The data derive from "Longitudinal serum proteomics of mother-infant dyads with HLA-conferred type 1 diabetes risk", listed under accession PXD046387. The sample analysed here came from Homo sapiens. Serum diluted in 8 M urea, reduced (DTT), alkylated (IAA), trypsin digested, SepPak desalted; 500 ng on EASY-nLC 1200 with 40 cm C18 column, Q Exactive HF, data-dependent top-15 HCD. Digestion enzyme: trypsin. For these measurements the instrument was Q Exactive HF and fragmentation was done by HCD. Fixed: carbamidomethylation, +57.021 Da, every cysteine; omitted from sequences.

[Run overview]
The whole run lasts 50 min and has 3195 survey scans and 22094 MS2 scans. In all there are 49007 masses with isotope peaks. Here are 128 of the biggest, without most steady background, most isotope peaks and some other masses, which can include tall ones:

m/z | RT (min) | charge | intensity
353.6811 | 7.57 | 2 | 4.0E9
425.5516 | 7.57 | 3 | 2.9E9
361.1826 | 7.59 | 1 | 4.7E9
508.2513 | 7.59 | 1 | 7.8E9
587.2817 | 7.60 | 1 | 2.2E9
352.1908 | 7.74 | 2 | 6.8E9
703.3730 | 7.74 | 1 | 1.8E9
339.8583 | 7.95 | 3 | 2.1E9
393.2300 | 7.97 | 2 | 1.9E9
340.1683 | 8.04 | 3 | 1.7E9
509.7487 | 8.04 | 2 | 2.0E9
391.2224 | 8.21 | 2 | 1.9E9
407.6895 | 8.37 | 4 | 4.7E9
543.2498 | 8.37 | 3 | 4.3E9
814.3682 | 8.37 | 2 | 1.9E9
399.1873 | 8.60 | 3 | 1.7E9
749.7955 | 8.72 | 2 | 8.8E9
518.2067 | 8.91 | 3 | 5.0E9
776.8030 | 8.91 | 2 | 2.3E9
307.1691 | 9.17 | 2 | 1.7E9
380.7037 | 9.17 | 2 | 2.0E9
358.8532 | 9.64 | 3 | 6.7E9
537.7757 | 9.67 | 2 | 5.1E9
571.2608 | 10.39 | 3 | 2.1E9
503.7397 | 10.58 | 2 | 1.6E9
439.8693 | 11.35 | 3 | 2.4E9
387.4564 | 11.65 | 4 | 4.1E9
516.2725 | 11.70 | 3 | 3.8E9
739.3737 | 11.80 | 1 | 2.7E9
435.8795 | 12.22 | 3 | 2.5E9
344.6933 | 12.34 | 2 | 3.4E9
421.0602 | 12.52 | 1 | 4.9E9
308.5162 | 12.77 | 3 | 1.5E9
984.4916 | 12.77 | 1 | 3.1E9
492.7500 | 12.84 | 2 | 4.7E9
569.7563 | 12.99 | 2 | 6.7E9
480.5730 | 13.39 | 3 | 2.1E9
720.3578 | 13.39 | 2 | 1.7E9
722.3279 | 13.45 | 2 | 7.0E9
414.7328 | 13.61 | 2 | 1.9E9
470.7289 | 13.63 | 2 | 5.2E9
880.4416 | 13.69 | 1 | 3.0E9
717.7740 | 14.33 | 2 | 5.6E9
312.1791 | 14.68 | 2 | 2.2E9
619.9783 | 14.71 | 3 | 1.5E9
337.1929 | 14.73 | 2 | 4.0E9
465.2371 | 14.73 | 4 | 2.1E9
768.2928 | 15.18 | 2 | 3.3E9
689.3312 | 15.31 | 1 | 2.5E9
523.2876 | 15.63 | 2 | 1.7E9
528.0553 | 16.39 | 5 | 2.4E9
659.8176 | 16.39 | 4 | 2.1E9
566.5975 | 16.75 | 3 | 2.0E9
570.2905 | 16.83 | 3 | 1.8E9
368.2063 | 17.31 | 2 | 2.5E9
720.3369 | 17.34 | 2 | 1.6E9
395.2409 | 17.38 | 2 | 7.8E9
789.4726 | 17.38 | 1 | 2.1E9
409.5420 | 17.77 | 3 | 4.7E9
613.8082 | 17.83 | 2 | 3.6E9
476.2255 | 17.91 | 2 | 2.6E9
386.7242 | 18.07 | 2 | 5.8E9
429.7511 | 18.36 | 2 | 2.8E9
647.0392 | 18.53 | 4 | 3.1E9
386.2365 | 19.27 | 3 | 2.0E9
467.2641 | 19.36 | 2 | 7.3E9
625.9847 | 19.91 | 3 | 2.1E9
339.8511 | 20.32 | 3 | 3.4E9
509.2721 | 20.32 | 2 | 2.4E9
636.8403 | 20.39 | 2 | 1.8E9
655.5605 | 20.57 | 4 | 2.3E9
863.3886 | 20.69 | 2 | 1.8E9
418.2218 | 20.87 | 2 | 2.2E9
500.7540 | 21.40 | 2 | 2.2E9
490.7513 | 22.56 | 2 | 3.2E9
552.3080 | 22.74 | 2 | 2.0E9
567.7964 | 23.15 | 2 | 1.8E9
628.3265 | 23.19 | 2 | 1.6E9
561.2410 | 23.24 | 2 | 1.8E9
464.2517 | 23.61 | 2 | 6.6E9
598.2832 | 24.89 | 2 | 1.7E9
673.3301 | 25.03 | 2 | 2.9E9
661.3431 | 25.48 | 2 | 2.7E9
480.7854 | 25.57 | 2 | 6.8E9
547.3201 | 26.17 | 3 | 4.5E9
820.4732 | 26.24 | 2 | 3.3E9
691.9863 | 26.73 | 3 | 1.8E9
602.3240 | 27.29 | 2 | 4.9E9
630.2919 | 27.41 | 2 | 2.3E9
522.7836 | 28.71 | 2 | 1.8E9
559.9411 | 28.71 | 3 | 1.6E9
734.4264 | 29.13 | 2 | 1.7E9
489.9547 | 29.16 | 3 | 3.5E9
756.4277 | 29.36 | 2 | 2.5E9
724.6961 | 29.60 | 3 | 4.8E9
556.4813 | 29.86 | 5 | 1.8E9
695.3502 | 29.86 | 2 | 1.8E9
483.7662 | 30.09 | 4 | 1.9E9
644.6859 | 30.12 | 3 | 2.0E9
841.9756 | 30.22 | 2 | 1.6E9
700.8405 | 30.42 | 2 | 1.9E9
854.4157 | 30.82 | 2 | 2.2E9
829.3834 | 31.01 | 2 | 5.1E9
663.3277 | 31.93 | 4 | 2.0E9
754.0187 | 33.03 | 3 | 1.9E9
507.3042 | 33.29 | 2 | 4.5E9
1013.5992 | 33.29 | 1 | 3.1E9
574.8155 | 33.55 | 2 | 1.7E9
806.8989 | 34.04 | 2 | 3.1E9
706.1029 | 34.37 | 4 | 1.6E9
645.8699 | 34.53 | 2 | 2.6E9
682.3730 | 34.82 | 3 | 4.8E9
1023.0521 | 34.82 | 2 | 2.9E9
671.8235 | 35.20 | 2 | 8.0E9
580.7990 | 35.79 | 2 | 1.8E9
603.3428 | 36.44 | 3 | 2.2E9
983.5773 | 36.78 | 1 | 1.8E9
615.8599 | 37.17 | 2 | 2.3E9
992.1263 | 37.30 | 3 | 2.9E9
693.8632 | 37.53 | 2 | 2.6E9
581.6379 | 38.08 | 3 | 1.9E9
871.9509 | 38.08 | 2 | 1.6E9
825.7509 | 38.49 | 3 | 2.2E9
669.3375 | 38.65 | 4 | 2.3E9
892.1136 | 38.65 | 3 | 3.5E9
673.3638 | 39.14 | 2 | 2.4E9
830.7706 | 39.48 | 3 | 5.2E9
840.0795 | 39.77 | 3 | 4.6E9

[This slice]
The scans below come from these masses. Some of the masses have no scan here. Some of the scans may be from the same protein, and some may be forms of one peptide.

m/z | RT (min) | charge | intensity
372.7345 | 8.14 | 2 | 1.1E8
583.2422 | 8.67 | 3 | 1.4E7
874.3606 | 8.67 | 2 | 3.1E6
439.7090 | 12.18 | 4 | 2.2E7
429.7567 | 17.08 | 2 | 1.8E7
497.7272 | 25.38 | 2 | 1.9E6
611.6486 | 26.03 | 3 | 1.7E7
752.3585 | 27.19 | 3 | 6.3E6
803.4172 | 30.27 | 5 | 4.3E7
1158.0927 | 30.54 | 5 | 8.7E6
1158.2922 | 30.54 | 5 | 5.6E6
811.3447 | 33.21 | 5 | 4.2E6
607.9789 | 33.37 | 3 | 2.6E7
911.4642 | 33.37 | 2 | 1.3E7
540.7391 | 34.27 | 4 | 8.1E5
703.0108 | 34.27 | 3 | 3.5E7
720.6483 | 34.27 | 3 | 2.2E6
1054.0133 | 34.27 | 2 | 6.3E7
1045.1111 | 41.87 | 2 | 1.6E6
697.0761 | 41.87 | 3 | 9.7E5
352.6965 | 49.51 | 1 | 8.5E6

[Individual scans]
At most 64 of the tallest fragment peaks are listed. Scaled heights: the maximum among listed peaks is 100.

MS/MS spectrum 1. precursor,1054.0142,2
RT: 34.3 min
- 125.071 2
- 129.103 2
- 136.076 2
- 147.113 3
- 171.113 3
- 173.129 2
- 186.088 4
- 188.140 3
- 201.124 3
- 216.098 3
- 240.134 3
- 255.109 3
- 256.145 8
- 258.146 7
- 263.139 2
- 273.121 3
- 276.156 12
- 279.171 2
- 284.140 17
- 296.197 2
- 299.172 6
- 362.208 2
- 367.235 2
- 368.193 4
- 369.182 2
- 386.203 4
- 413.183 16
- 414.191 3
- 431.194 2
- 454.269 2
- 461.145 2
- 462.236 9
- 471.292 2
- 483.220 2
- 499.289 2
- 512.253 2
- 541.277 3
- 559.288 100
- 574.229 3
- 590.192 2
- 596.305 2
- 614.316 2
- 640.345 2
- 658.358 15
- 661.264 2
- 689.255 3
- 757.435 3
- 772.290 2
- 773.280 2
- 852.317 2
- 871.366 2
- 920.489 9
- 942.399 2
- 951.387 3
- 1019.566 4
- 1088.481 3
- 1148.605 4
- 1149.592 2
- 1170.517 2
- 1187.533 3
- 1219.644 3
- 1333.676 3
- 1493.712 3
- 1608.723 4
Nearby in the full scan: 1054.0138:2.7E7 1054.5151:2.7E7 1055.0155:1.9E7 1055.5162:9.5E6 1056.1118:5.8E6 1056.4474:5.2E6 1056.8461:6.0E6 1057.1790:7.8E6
Peaks accounted for: y1 +K 147.113; y2 +E 276.156; y3 +W 462.236; y4 +P 559.288; y5 +V 658.358; y7 +YV 920.489; y8 +V 1019.566; y9 +E 1148.605; y10 +A 1219.644; y11 +N 1333.676; y12 +C 1493.712; b2 +LG 171.113; b3 +Q 299.172; b4 +S 386.203; b5 +L 499.289; b6 +D 614.316; b11 1187.533; y1-H2O 129.103; y2-H2O 258.146; y4-H2O 541.277; y5-H2O 640.345; b4-H2O 368.193; b6-H2O 596.305; b8-NH3 871.366; b9-NH3 942.399; b11-NH3 1170.517; a5 471.292; int(SL-CO) 173.129; int(GQ) 186.088; int(SL) 201.124; int(QS) 216.098; int(GQS-H2O) 255.109; int(PW-CO) 256.145; int(VY) 263.139; int(GQS) 273.121; int(PW) 284.140; int(VVP) 296.197; int(VYV) 362.208; int(PWE) 413.183; int(DCNA) 461.145; int(VPWE) 512.253; imm(Y) 136.076
Assignment: LGQSLDCNAEVYVVPWEK (prob. 99%)

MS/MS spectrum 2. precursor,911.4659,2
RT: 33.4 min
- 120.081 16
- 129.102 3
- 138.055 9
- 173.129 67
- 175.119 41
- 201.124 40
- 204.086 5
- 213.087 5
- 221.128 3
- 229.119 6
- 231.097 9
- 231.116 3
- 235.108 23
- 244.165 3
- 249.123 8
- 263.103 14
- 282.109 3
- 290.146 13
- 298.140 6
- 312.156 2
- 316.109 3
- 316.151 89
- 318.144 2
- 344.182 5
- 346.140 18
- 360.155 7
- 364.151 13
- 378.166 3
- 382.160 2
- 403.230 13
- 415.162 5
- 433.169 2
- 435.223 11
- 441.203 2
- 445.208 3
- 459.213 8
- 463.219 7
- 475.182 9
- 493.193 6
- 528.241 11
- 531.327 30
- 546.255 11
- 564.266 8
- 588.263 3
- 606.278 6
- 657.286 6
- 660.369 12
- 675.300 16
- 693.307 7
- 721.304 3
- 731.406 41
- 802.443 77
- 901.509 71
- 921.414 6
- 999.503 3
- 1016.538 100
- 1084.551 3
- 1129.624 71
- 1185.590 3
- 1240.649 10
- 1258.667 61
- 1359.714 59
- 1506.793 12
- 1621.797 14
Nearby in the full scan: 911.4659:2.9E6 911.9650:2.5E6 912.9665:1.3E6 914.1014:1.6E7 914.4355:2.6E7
Peaks accounted for: y1 +R 175.119; y2 +D 290.146; y3 +I 403.230; y4 +K 531.327; y5 +E 660.369; y6 +A 731.406; y7 +A 802.443; y8 +V 901.509; y9 +D 1016.538; y10 +L 1129.624; y11 +E 1258.667; y12 +T 1359.714; y13 +F 1506.793; y14 +D 1621.797; b2 +SL 201.124; b3 +D 316.151; b4 +F 463.219; b5 +T 564.266; b6 +E 693.307; b8 +LD 921.414; y9-NH3 999.503; y11-H2O 1240.649; b3-H2O 298.140; b4-H2O 445.208; b5-H2O 546.255; b6-H2O 675.300; a2 173.129; a4 435.223; int(TE-H2O) 213.087; int(FT-CO) 221.128; int(LD) 229.119; int(TE) 231.097; int(DF-CO) 235.108; int(FT) 249.123; int(DF) 263.103; int(TEL) 344.182; int(DFT-H2O) 346.140; int(FTE-H2O) 360.155; int(DFT) 364.151; int(FTE) 378.166; int(DFTE) 493.193; imm(F) 120.081
Assignment: SLDFTELDVAAEKIDR (prob. 99%)

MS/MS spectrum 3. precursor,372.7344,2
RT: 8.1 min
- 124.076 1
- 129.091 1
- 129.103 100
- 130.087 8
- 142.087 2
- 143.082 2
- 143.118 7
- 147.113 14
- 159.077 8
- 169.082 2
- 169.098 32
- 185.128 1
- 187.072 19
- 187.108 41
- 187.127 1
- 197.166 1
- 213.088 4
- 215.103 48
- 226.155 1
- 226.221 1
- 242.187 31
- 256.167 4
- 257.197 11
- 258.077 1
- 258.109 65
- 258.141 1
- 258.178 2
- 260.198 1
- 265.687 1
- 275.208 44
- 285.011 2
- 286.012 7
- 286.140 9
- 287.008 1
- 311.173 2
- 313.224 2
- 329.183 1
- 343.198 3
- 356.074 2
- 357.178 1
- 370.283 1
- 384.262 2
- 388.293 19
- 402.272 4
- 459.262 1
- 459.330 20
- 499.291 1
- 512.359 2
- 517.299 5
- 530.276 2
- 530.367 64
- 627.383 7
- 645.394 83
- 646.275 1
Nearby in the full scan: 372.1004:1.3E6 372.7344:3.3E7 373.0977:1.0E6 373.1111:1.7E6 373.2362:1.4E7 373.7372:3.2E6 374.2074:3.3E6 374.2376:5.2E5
Peaks accounted for: y1 +K 147.113; y2 +K 275.208; y3 +L 388.293; y4 +A 459.330; y5 +A 530.367; y5²⁺ 265.687; y6 +D 645.394; b2 +VD 215.103; b3 +A 286.140; b4 +A 357.178; y1-H2O 129.103; y1-NH3 130.087; y2-H2O 257.197; y2-NH3 258.178; y3-H2O 370.283; y6-H2O 627.383; a2 187.108; a4 329.183; int(AA) 143.082; int(DA-CO) 159.077; int(AL) 185.128; int(DA) 187.072; int(LK) 242.187; int(AAL) 256.167; int(DAA) 258.109; int(ALK) 313.224; int(AALK) 384.262
Assignment: VDAALKK (prob. 99%)

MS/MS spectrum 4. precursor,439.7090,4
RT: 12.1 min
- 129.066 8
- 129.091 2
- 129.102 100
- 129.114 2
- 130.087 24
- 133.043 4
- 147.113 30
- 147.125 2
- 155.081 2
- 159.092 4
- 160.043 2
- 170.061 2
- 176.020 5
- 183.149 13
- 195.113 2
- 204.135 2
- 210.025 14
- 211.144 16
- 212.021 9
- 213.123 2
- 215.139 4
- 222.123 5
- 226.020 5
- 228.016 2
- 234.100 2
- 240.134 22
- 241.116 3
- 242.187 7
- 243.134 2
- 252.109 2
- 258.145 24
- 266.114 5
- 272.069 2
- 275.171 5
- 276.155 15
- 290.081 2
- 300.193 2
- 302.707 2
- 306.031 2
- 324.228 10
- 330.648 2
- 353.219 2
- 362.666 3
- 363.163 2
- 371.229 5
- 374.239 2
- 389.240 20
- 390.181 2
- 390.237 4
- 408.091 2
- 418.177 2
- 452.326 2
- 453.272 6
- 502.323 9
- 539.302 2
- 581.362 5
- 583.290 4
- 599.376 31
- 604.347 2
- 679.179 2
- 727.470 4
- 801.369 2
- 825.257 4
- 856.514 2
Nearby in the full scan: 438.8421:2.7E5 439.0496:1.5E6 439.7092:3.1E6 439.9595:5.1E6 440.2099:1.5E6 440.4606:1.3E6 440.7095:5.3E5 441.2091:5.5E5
Peaks accounted for: y1 +K 147.113; y2 +E 276.155; y3 +L 389.240; y1-H2O 129.102; y1-NH3 130.087; y2-H2O 258.145; y3-H2O 371.229
Assignment: SEAKEQSNDDYVLEK isolated at M+1 (prob. 25%); else other (prob. 75%)

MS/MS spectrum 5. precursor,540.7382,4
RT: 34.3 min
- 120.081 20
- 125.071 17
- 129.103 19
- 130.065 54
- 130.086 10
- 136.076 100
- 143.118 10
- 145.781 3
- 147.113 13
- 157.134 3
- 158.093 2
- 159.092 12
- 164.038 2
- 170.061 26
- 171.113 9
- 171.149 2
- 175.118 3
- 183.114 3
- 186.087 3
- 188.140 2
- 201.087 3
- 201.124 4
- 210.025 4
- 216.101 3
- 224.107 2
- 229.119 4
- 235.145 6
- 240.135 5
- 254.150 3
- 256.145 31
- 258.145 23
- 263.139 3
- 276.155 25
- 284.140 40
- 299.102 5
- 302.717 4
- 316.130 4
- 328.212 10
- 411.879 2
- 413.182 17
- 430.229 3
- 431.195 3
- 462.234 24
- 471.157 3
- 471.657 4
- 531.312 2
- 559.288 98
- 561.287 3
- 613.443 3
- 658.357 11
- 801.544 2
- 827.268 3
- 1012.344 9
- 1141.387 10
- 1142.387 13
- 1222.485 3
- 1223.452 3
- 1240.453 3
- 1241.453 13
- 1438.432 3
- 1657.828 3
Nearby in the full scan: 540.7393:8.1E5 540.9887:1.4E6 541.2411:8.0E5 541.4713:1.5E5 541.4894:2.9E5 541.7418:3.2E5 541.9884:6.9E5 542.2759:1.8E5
Compared with scan 1, this peptide measures about 52.91 Da heavier. The peaks in common include scan 1's b2, y1, y2, y3, y4 and y5. Shifted by that mass: that scan's b11 to 1240.453.
Peaks accounted for: y1 +K 147.113; y2 +E 276.155; y3 +W 462.234; y4 +P 559.288; y5 +V 658.357; b2 +LG 171.113; b7 827.268; b9 +NA 1012.344; b10 +E 1141.387; b11 +V 1240.453; y1-H2O 129.103; y1-NH3 130.086; y2-H2O 258.145; y2-NH3²⁺ 130.065; a2 143.118; int(GQ-CO) 158.093; int(SL-H2O) 183.114; int(GQ) 186.087; int(AE) 201.087; int(SL) 201.124; int(EV) 229.119; int(VY-CO) 235.145; int(PW-CO) 256.145; int(VY) 263.139; int(PW) 284.140; int(WE) 316.130; int(PWE) 413.182; imm(Y) 136.076; imm(W) 159.092; b10 13C 1142.387
Assignment: LGQSLDCNAEVYVVPWEK with an iron(III) ion in place of three protons (+52.911 Da); the site is not settled (prob. 90%)

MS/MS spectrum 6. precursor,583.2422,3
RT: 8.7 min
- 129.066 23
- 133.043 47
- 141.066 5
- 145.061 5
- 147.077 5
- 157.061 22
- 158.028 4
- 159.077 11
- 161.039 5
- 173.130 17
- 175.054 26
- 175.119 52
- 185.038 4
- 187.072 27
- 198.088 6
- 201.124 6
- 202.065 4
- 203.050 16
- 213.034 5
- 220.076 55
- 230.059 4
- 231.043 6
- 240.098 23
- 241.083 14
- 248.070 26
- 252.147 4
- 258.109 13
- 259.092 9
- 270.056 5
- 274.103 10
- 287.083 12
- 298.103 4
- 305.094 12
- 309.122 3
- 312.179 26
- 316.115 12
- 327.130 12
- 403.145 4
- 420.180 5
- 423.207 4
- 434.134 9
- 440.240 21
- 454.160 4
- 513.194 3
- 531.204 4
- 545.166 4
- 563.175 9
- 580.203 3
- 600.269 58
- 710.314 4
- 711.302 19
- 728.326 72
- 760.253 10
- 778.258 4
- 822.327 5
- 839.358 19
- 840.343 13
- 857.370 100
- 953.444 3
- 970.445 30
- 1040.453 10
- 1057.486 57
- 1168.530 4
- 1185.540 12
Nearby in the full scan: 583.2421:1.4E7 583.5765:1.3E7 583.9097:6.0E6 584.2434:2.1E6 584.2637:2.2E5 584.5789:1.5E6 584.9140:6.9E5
Peaks accounted for: y1 +R 175.119; y2 +H 312.179; y3 +Q 440.240; y4 +C 600.269; y5 +Q 728.326; y6 +E 857.370; y7 +L 970.445; y8 +S 1057.486; y9 +Q 1185.540; b2 +CS 248.070; b3 +G 305.094; b4 +E 434.134; b5 +E 563.175; b7 +QS 778.258; y3-NH3 423.207; y5-NH3 711.302; y6-H2O 839.358; y6-NH3 840.343; y6-H2O²⁺ 420.180; y8-NH3 1040.453; y9-NH3 1168.530; b2-H2O 230.059; b3-H2O 287.083; b5-H2O 545.166; b7-H2O 760.253; a1 133.043; a2 220.076; int(SG) 145.061; int(GE-CO) 159.077; int(SL-CO) 173.130; int(GE) 187.072; int(SL) 201.124; int(EQ-H2O) 240.098; int(EE-H2O) 241.083; int(EQ) 258.109; int(EE) 259.092; int(SGE) 274.103; int(GEE-H2O) 298.103; int(GEE) 316.115; int(SGEE) 403.145
Assignment: CSGEEQSLEQCQHR (prob. 99%)

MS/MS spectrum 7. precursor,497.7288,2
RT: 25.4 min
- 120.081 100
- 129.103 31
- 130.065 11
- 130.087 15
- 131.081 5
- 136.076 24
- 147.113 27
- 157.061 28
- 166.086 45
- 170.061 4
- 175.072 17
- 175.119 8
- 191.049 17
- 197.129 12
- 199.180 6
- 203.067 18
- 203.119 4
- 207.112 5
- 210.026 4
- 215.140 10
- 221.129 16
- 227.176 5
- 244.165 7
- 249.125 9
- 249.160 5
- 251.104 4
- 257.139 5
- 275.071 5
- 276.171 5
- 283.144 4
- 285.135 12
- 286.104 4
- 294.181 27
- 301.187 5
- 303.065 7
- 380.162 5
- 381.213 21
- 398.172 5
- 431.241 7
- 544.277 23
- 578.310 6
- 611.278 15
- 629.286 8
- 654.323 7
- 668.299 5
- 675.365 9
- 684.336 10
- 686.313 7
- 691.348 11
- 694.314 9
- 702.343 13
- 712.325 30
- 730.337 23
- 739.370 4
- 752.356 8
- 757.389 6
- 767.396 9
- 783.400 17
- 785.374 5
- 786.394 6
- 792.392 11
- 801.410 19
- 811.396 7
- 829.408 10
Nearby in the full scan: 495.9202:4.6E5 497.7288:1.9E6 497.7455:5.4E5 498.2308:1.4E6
Peaks accounted for: y1 +K 147.113; y2 +F 294.181; y3 +S 381.213; y4 +Y 544.277; y5 +F 691.348; y6 +T 792.392; b2 +SD 203.067; y1-H2O 129.103; y1-NH3 130.087; y2-H2O 276.171; b3-H2O 286.104; a2 175.072; int(FYS-H2O) 380.162; int(FYS) 398.172; imm(F) 120.081; imm(Y) 136.076
Assignment: SDTFYSFK (prob. 99%)

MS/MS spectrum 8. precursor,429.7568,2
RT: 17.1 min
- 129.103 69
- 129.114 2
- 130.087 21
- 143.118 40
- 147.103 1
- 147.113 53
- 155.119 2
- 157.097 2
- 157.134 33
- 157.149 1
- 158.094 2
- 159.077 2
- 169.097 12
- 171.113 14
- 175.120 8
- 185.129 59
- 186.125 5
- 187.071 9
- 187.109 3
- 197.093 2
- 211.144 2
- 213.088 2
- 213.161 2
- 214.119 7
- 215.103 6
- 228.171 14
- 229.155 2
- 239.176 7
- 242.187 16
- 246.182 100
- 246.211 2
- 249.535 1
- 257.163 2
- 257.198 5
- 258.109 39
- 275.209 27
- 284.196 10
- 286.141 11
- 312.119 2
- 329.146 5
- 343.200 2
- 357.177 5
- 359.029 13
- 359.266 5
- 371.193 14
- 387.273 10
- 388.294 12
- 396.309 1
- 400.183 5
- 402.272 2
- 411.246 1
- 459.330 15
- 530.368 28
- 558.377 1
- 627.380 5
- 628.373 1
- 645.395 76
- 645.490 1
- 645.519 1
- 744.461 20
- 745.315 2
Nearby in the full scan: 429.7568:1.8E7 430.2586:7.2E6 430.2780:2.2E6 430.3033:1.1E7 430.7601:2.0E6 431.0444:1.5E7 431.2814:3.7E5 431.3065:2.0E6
Peaks accounted for: no ion series assigned
Assignment: none found

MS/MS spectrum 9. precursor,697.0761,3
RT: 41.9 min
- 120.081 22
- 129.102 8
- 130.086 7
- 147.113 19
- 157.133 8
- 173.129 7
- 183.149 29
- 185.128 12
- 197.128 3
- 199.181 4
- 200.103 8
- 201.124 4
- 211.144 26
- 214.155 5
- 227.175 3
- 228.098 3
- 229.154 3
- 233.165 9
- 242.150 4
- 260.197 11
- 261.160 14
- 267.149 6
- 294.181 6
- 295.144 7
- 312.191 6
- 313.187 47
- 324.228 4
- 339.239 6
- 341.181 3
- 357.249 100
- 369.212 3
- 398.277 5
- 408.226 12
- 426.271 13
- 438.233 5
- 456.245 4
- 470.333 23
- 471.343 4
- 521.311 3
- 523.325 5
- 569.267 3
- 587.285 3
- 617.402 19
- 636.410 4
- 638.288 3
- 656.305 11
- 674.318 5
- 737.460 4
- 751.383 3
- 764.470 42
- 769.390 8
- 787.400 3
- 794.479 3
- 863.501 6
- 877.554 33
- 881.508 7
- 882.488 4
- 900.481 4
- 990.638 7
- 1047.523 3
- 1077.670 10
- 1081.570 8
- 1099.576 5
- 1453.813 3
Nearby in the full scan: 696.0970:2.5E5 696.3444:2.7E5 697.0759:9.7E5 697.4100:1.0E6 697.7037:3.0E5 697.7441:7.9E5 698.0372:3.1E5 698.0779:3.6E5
Peaks accounted for: y1 +K 147.113; y2 +L 260.197; y3 +P 357.249; y4 +L 470.333; y5 +F 617.402; y6 +F 764.470; y7 +I 877.554; y8 +I 990.638; y9 +S 1077.670; y13 1453.813; b2 +IA 185.128; b3 +Q 313.187; b4 +L 426.271; b5 +P 523.325; b6 +L 636.410; b7 +T 737.460; b8 +G 794.479; b9 +S 881.508; b11 +MS 1099.576; y1-H2O 129.102; y1-NH3 130.086; y3-H2O 339.239; b9-H2O 863.501; b11-H2O 1081.570; a2 157.133; a4 398.277; int(SI-CO) 173.129; int(LP-CO) 183.149; int(II-CO) 199.181; int(AQ) 200.103; int(SI) 201.124; int(LP) 211.144; int(QL-CO) 214.155; int(II) 227.175; int(IF-CO) 233.165; int(QL) 242.150; int(IF) 261.160; int(FF-CO) 267.149; int(PLT-H2O) 294.181; int(FF) 295.144; int(PLT) 312.191; int(LPL) 324.228; int(PLTG) 369.212; int(IFF) 408.226; int(PLTGS) 456.245; int(IIFF) 521.311; int(PLTGSM) 587.285; imm(F) 120.081
Assignment: IAQLPLTGSMSIIFFLPLK (prob. 99%)

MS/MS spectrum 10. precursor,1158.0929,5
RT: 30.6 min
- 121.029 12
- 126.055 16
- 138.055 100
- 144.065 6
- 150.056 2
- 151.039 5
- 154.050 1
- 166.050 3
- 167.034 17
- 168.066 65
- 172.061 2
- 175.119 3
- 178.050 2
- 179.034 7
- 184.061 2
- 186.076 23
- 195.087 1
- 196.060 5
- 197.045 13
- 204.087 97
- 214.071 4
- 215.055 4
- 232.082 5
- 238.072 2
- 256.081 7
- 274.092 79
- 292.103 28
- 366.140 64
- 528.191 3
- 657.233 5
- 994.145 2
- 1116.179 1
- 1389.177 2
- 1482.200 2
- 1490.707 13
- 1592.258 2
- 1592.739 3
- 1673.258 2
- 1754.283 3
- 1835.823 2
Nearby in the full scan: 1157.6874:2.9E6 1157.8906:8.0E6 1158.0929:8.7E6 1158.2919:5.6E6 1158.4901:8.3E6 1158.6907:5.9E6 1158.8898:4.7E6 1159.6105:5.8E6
Peaks accounted for: no ion series assigned
Assignment: no reliable match

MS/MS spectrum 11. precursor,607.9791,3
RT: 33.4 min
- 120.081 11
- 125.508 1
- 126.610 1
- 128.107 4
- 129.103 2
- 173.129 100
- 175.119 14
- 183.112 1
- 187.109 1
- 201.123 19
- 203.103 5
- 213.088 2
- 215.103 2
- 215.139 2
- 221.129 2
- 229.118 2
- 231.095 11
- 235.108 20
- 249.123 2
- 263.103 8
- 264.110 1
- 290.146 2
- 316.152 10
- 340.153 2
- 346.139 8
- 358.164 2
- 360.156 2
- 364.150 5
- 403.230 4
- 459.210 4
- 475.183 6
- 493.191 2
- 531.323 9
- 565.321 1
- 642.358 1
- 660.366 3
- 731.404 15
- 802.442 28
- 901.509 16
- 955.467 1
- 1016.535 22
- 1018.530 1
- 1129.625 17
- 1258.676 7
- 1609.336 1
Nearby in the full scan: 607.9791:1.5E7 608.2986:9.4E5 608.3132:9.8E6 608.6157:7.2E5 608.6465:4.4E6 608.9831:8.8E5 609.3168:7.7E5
The same neutral mass as scan 2, in a different charge state and at about the same time. Recurring here: scan 2's y4, y5, y6, y7, y8, y9, y10 and y11.
Peaks accounted for: y1 +R 175.119; y2 +D 290.146; y3 +I 403.230; y4 +K 531.323; y5 +E 660.366; y6 +A 731.404; y7 +A 802.442; y8 +V 901.509; y9 +D 1016.535; y10 +L 1129.625; y10²⁺ 565.321; y11 +E 1258.676; b2 +SL 201.123; b3 +D 316.152; y5-H2O 642.358; b2-H2O 183.112; a2 173.129; int(DV-CO) 187.109; int(DV) 215.103; int(FT-CO) 221.129; int(LD) 229.118; int(DF-CO) 235.108; int(FT) 249.123; int(DF) 263.103; int(ELD-H2O) 340.153; int(DFT-H2O) 346.139; int(ELD) 358.164; int(DFT) 364.150; int(TELD) 459.210; int(DFTE) 493.191; imm(F) 120.081
Assignment: SLDFTELDVAAEKIDR (prob. 99%)

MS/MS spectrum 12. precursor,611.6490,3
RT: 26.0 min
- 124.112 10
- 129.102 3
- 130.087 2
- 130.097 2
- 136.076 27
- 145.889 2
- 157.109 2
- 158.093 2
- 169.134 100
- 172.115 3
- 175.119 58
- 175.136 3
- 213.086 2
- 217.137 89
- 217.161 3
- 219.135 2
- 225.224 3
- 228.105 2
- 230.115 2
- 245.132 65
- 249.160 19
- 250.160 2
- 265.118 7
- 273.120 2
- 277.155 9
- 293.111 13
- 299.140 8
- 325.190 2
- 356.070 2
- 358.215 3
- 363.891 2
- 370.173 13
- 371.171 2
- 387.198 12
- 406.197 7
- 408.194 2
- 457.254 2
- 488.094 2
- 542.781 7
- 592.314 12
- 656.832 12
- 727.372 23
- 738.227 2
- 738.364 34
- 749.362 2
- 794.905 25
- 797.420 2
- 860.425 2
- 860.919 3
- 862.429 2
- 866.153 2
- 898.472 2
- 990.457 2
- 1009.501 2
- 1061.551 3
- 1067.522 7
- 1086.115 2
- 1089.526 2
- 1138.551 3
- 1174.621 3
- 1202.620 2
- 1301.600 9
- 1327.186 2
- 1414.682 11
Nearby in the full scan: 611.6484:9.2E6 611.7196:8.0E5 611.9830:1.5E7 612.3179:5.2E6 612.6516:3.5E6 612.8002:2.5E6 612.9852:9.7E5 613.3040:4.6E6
Peaks accounted for: y1 +R 175.119; y3 +PD 387.198; y7 727.372; y10²⁺ +SNR 542.781; y11²⁺ +V 592.314; y12²⁺ +E 656.832; y13²⁺ +Y 738.364; y14²⁺ +I 794.905; y15²⁺ +M 860.425; b2 +LM 245.132; b3 +I 358.215; y1-H2O 157.109; y1-NH3 158.093; y2-NH3 273.120; y3-NH3 370.173; y10-NH3 1067.522; a2 217.137; int(PD) 213.086; int(IY-CO) 249.160; int(YE-CO) 265.118; int(IY) 277.155; int(YE) 293.111; int(IYE) 406.197; int(MIY) 408.194; int(VSNR) 457.254; imm(Y) 136.076
Assignment: LMIYEVSNRPSGVPDR (prob. 99%)

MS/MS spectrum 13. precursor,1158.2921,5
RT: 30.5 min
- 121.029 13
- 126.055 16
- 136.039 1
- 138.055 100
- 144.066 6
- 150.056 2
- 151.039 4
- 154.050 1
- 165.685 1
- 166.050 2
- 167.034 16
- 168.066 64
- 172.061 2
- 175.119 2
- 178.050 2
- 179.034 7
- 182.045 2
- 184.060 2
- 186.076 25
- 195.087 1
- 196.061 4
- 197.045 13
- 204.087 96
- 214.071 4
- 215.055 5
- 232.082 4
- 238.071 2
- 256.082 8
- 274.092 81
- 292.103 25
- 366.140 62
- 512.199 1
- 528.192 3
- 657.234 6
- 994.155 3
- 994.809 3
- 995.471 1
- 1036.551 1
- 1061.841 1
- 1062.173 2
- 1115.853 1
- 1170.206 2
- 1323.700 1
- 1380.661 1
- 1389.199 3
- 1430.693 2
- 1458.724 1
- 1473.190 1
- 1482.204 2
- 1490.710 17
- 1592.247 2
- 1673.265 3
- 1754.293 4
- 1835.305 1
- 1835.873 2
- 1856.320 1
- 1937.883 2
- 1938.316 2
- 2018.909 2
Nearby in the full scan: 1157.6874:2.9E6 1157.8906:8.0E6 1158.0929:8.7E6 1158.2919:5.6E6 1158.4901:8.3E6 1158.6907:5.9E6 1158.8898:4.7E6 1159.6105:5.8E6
Peaks accounted for: no ion series assigned
Assignment: no confident match

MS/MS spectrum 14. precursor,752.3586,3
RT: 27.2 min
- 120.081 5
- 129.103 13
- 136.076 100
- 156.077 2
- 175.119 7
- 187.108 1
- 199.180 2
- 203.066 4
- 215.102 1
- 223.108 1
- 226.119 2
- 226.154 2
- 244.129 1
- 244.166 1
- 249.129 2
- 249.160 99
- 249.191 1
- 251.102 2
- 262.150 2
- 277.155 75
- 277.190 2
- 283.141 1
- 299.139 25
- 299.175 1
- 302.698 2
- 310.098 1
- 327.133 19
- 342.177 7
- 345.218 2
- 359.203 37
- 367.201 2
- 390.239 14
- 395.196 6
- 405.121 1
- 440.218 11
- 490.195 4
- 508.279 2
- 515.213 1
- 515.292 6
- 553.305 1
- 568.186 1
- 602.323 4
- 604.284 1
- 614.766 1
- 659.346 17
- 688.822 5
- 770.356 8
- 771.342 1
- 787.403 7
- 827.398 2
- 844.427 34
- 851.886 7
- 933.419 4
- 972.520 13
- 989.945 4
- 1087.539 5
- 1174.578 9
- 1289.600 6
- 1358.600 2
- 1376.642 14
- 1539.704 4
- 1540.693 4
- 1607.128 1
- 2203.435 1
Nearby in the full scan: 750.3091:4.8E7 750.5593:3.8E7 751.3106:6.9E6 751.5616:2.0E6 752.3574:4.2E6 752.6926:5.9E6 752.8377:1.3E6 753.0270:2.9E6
Peaks accounted for: y1 +R 175.119; y2 +S 262.150; y3 +P 359.203; y5 +GV 515.292; y6 +S 602.323; y7 +G 659.346; y8 +Q 787.403; y9 +G 844.427; y10 +K 972.520; y11 +D 1087.539; y12 +S 1174.578; y13 +D 1289.600; y14 +S 1376.642; y14²⁺ 688.822; y15 +Y 1539.704; y15²⁺ 770.356; y16²⁺ +Y 851.886; y17²⁺ +Y 933.419; y18²⁺ +L 989.945; b2 +YL 277.155; b3 +L 390.239; b4 +Y 553.305; y3-NH3 342.177; y9-NH3 827.398; a2 249.160; int(SD) 203.066; int(YS-CO) 223.108; int(DK) 244.129; int(YS) 251.102; int(YY-CO) 299.139; int(YY) 327.133; int(LYY) 440.218; int(YYY) 490.195; imm(Y) 136.076
Assignment: YLLYYYSDSDKGQGSGVPSR (prob. 99%)

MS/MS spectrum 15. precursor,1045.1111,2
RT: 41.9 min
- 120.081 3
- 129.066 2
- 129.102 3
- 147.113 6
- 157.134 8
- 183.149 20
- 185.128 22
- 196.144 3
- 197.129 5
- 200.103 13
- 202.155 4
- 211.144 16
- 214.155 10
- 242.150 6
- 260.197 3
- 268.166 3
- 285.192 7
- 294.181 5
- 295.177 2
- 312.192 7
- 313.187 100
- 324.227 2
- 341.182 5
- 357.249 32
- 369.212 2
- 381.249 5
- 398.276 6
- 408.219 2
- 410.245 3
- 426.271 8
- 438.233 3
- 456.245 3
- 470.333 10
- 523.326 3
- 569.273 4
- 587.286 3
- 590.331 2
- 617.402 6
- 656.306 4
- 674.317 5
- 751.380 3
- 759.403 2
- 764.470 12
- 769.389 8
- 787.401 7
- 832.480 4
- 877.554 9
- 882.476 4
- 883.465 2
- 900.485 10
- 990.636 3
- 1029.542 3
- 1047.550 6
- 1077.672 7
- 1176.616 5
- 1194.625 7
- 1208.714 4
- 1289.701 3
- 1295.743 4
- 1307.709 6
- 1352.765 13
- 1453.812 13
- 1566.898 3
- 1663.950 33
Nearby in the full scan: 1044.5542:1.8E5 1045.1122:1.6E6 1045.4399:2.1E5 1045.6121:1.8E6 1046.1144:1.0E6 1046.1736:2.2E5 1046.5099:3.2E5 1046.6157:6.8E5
The same neutral mass as scan 9, at another charge and at about the same time. Recurring here: scan 9's y3, y4, y5, y6, y7, y8, y9 and y13.
Peaks accounted for: y1 +K 147.113; y2 +L 260.197; y3 +P 357.249; y4 +L 470.333; y5 +F 617.402; y6 +F 764.470; y7 +I 877.554; y8 +I 990.636; y9 +S 1077.672; y10 +M 1208.714; y11 +S 1295.743; y12 +G 1352.765; y13 +T 1453.812; y14 +L 1566.898; y15 +P 1663.950; y15²⁺ 832.480; b2 +IA 185.128; b3 +Q 313.187; b4 +L 426.271; b5 +P 523.326; y1-H2O 129.102; b3-H2O 295.177; a2 157.134; a3 285.192; a4 398.276; int(LP-CO) 183.149; int(AQ) 200.103; int(LP) 211.144; int(QL-CO) 214.155; int(QL) 242.150; int(PLT-H2O) 294.181; int(PLT) 312.192; int(LPL) 324.227; int(PLTG) 369.212; int(PLTGS) 456.245; int(PLTGSM) 587.286; imm(F) 120.081
Assignment: IAQLPLTGSMSIIFFLPLK (prob. 99%)

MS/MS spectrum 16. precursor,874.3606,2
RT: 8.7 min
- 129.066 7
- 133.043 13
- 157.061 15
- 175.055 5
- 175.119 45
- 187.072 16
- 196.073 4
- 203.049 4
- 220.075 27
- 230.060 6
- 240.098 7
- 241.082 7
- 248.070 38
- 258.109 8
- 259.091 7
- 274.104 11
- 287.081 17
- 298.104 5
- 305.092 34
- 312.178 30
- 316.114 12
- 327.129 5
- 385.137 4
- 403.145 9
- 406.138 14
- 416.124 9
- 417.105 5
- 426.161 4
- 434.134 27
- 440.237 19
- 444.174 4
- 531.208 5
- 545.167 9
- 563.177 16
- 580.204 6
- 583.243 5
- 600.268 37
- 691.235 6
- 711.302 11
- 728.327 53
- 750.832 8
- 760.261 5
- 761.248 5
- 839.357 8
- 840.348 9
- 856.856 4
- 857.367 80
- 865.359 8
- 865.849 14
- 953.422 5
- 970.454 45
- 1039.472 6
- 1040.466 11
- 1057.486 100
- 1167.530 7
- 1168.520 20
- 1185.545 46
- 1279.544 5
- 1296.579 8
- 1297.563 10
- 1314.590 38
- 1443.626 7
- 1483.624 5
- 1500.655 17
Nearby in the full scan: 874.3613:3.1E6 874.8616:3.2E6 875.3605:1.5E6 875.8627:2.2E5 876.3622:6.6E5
Same neutral mass as scan 6, in a different charge state and at about the same time. Shared peaks include that scan's y2, y3, y4, y5, y6, y7, y8 and y9.
Peaks accounted for: y1 +R 175.119; y2 +H 312.178; y3 +Q 440.237; y4 +C 600.268; y5 +Q 728.327; y6 +E 857.367; y7 +L 970.454; y8 +S 1057.486; y9 +Q 1185.545; y10 +E 1314.590; y11 +E 1443.626; y12 +G 1500.655; y12²⁺ 750.832; b2 +CS 248.070; b3 +G 305.092; b4 +E 434.134; b5 +E 563.177; b6 +Q 691.235; y4-NH3 583.243; y5-NH3 711.302; y6-H2O 839.357; y6-NH3 840.348; y7-NH3 953.422; y8-H2O 1039.472; y8-NH3 1040.466; y9-H2O 1167.530; y9-NH3 1168.520; y10-H2O 1296.579; y10-NH3 1297.563; y12-NH3 1483.624; b2-H2O 230.060; b3-H2O 287.081; b4-H2O 416.124; b5-H2O 545.167; b7-H2O 760.261; b7-NH3 761.248; a1 133.043; a2 220.075; a4 406.138; precursor-H2O²⁺ 865.359; precursor-NH3²⁺ 865.849; int(GE) 187.072; int(EQ-H2O) 240.098; int(EE-H2O) 241.082; int(EQ) 258.109; int(EE) 259.091; int(SGE) 274.104; int(GEE-H2O) 298.104; int(GEE) 316.114; int(SGEE) 403.145; int(GEEQ) 444.174
Assignment: CSGEEQSLEQCQHR (prob. 99%)

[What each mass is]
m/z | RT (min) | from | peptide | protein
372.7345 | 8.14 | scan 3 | VDAALKK | KNG1
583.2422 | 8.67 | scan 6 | CSGEEQSLEQCQHR | CD5L
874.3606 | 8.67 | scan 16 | CSGEEQSLEQCQHR | CD5L
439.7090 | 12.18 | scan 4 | SEAKEQSNDDYVLEK isolated at M+1 (only a guess) | -
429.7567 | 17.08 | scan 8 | unassigned | -
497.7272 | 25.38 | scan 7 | SDTFYSFK | KNG1
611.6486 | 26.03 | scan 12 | LMIYEVSNRPSGVPDR | IGLV2-18
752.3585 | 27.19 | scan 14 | YLLYYYSDSDKGQGSGVPSR | IGLV5-37
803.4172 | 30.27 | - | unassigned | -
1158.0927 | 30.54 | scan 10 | unassigned | -
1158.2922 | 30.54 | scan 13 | unassigned | -
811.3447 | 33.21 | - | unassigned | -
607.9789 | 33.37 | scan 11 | SLDFTELDVAAEKIDR | AGT
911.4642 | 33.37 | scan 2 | SLDFTELDVAAEKIDR | AGT
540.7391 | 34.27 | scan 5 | LGQSLDCNAEVYVVPWEK with an iron(III) ion in place of three protons (+52.911 Da) (unlocalised) | KNG1
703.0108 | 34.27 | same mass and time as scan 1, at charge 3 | LGQSLDCNAEVYVVPWEK | KNG1
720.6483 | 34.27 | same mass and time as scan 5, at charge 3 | LGQSLDCNAEVYVVPWEK + an iron(III) ion in place of three protons (+52.911 Da) (site open) | KNG1
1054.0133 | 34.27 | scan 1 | LGQSLDCNAEVYVVPWEK | KNG1
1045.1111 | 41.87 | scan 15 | IAQLPLTGSMSIIFFLPLK | SERPINF1
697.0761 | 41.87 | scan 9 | IAQLPLTGSMSIIFFLPLK | SERPINF1
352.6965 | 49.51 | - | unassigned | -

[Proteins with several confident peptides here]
- Scans 1, 3, 5 and 7: 3 peptides of Kininogen-1 (KNG1, P01042). These scans cover residues 37-43, 68-75 and 345-362 of its 644 residues.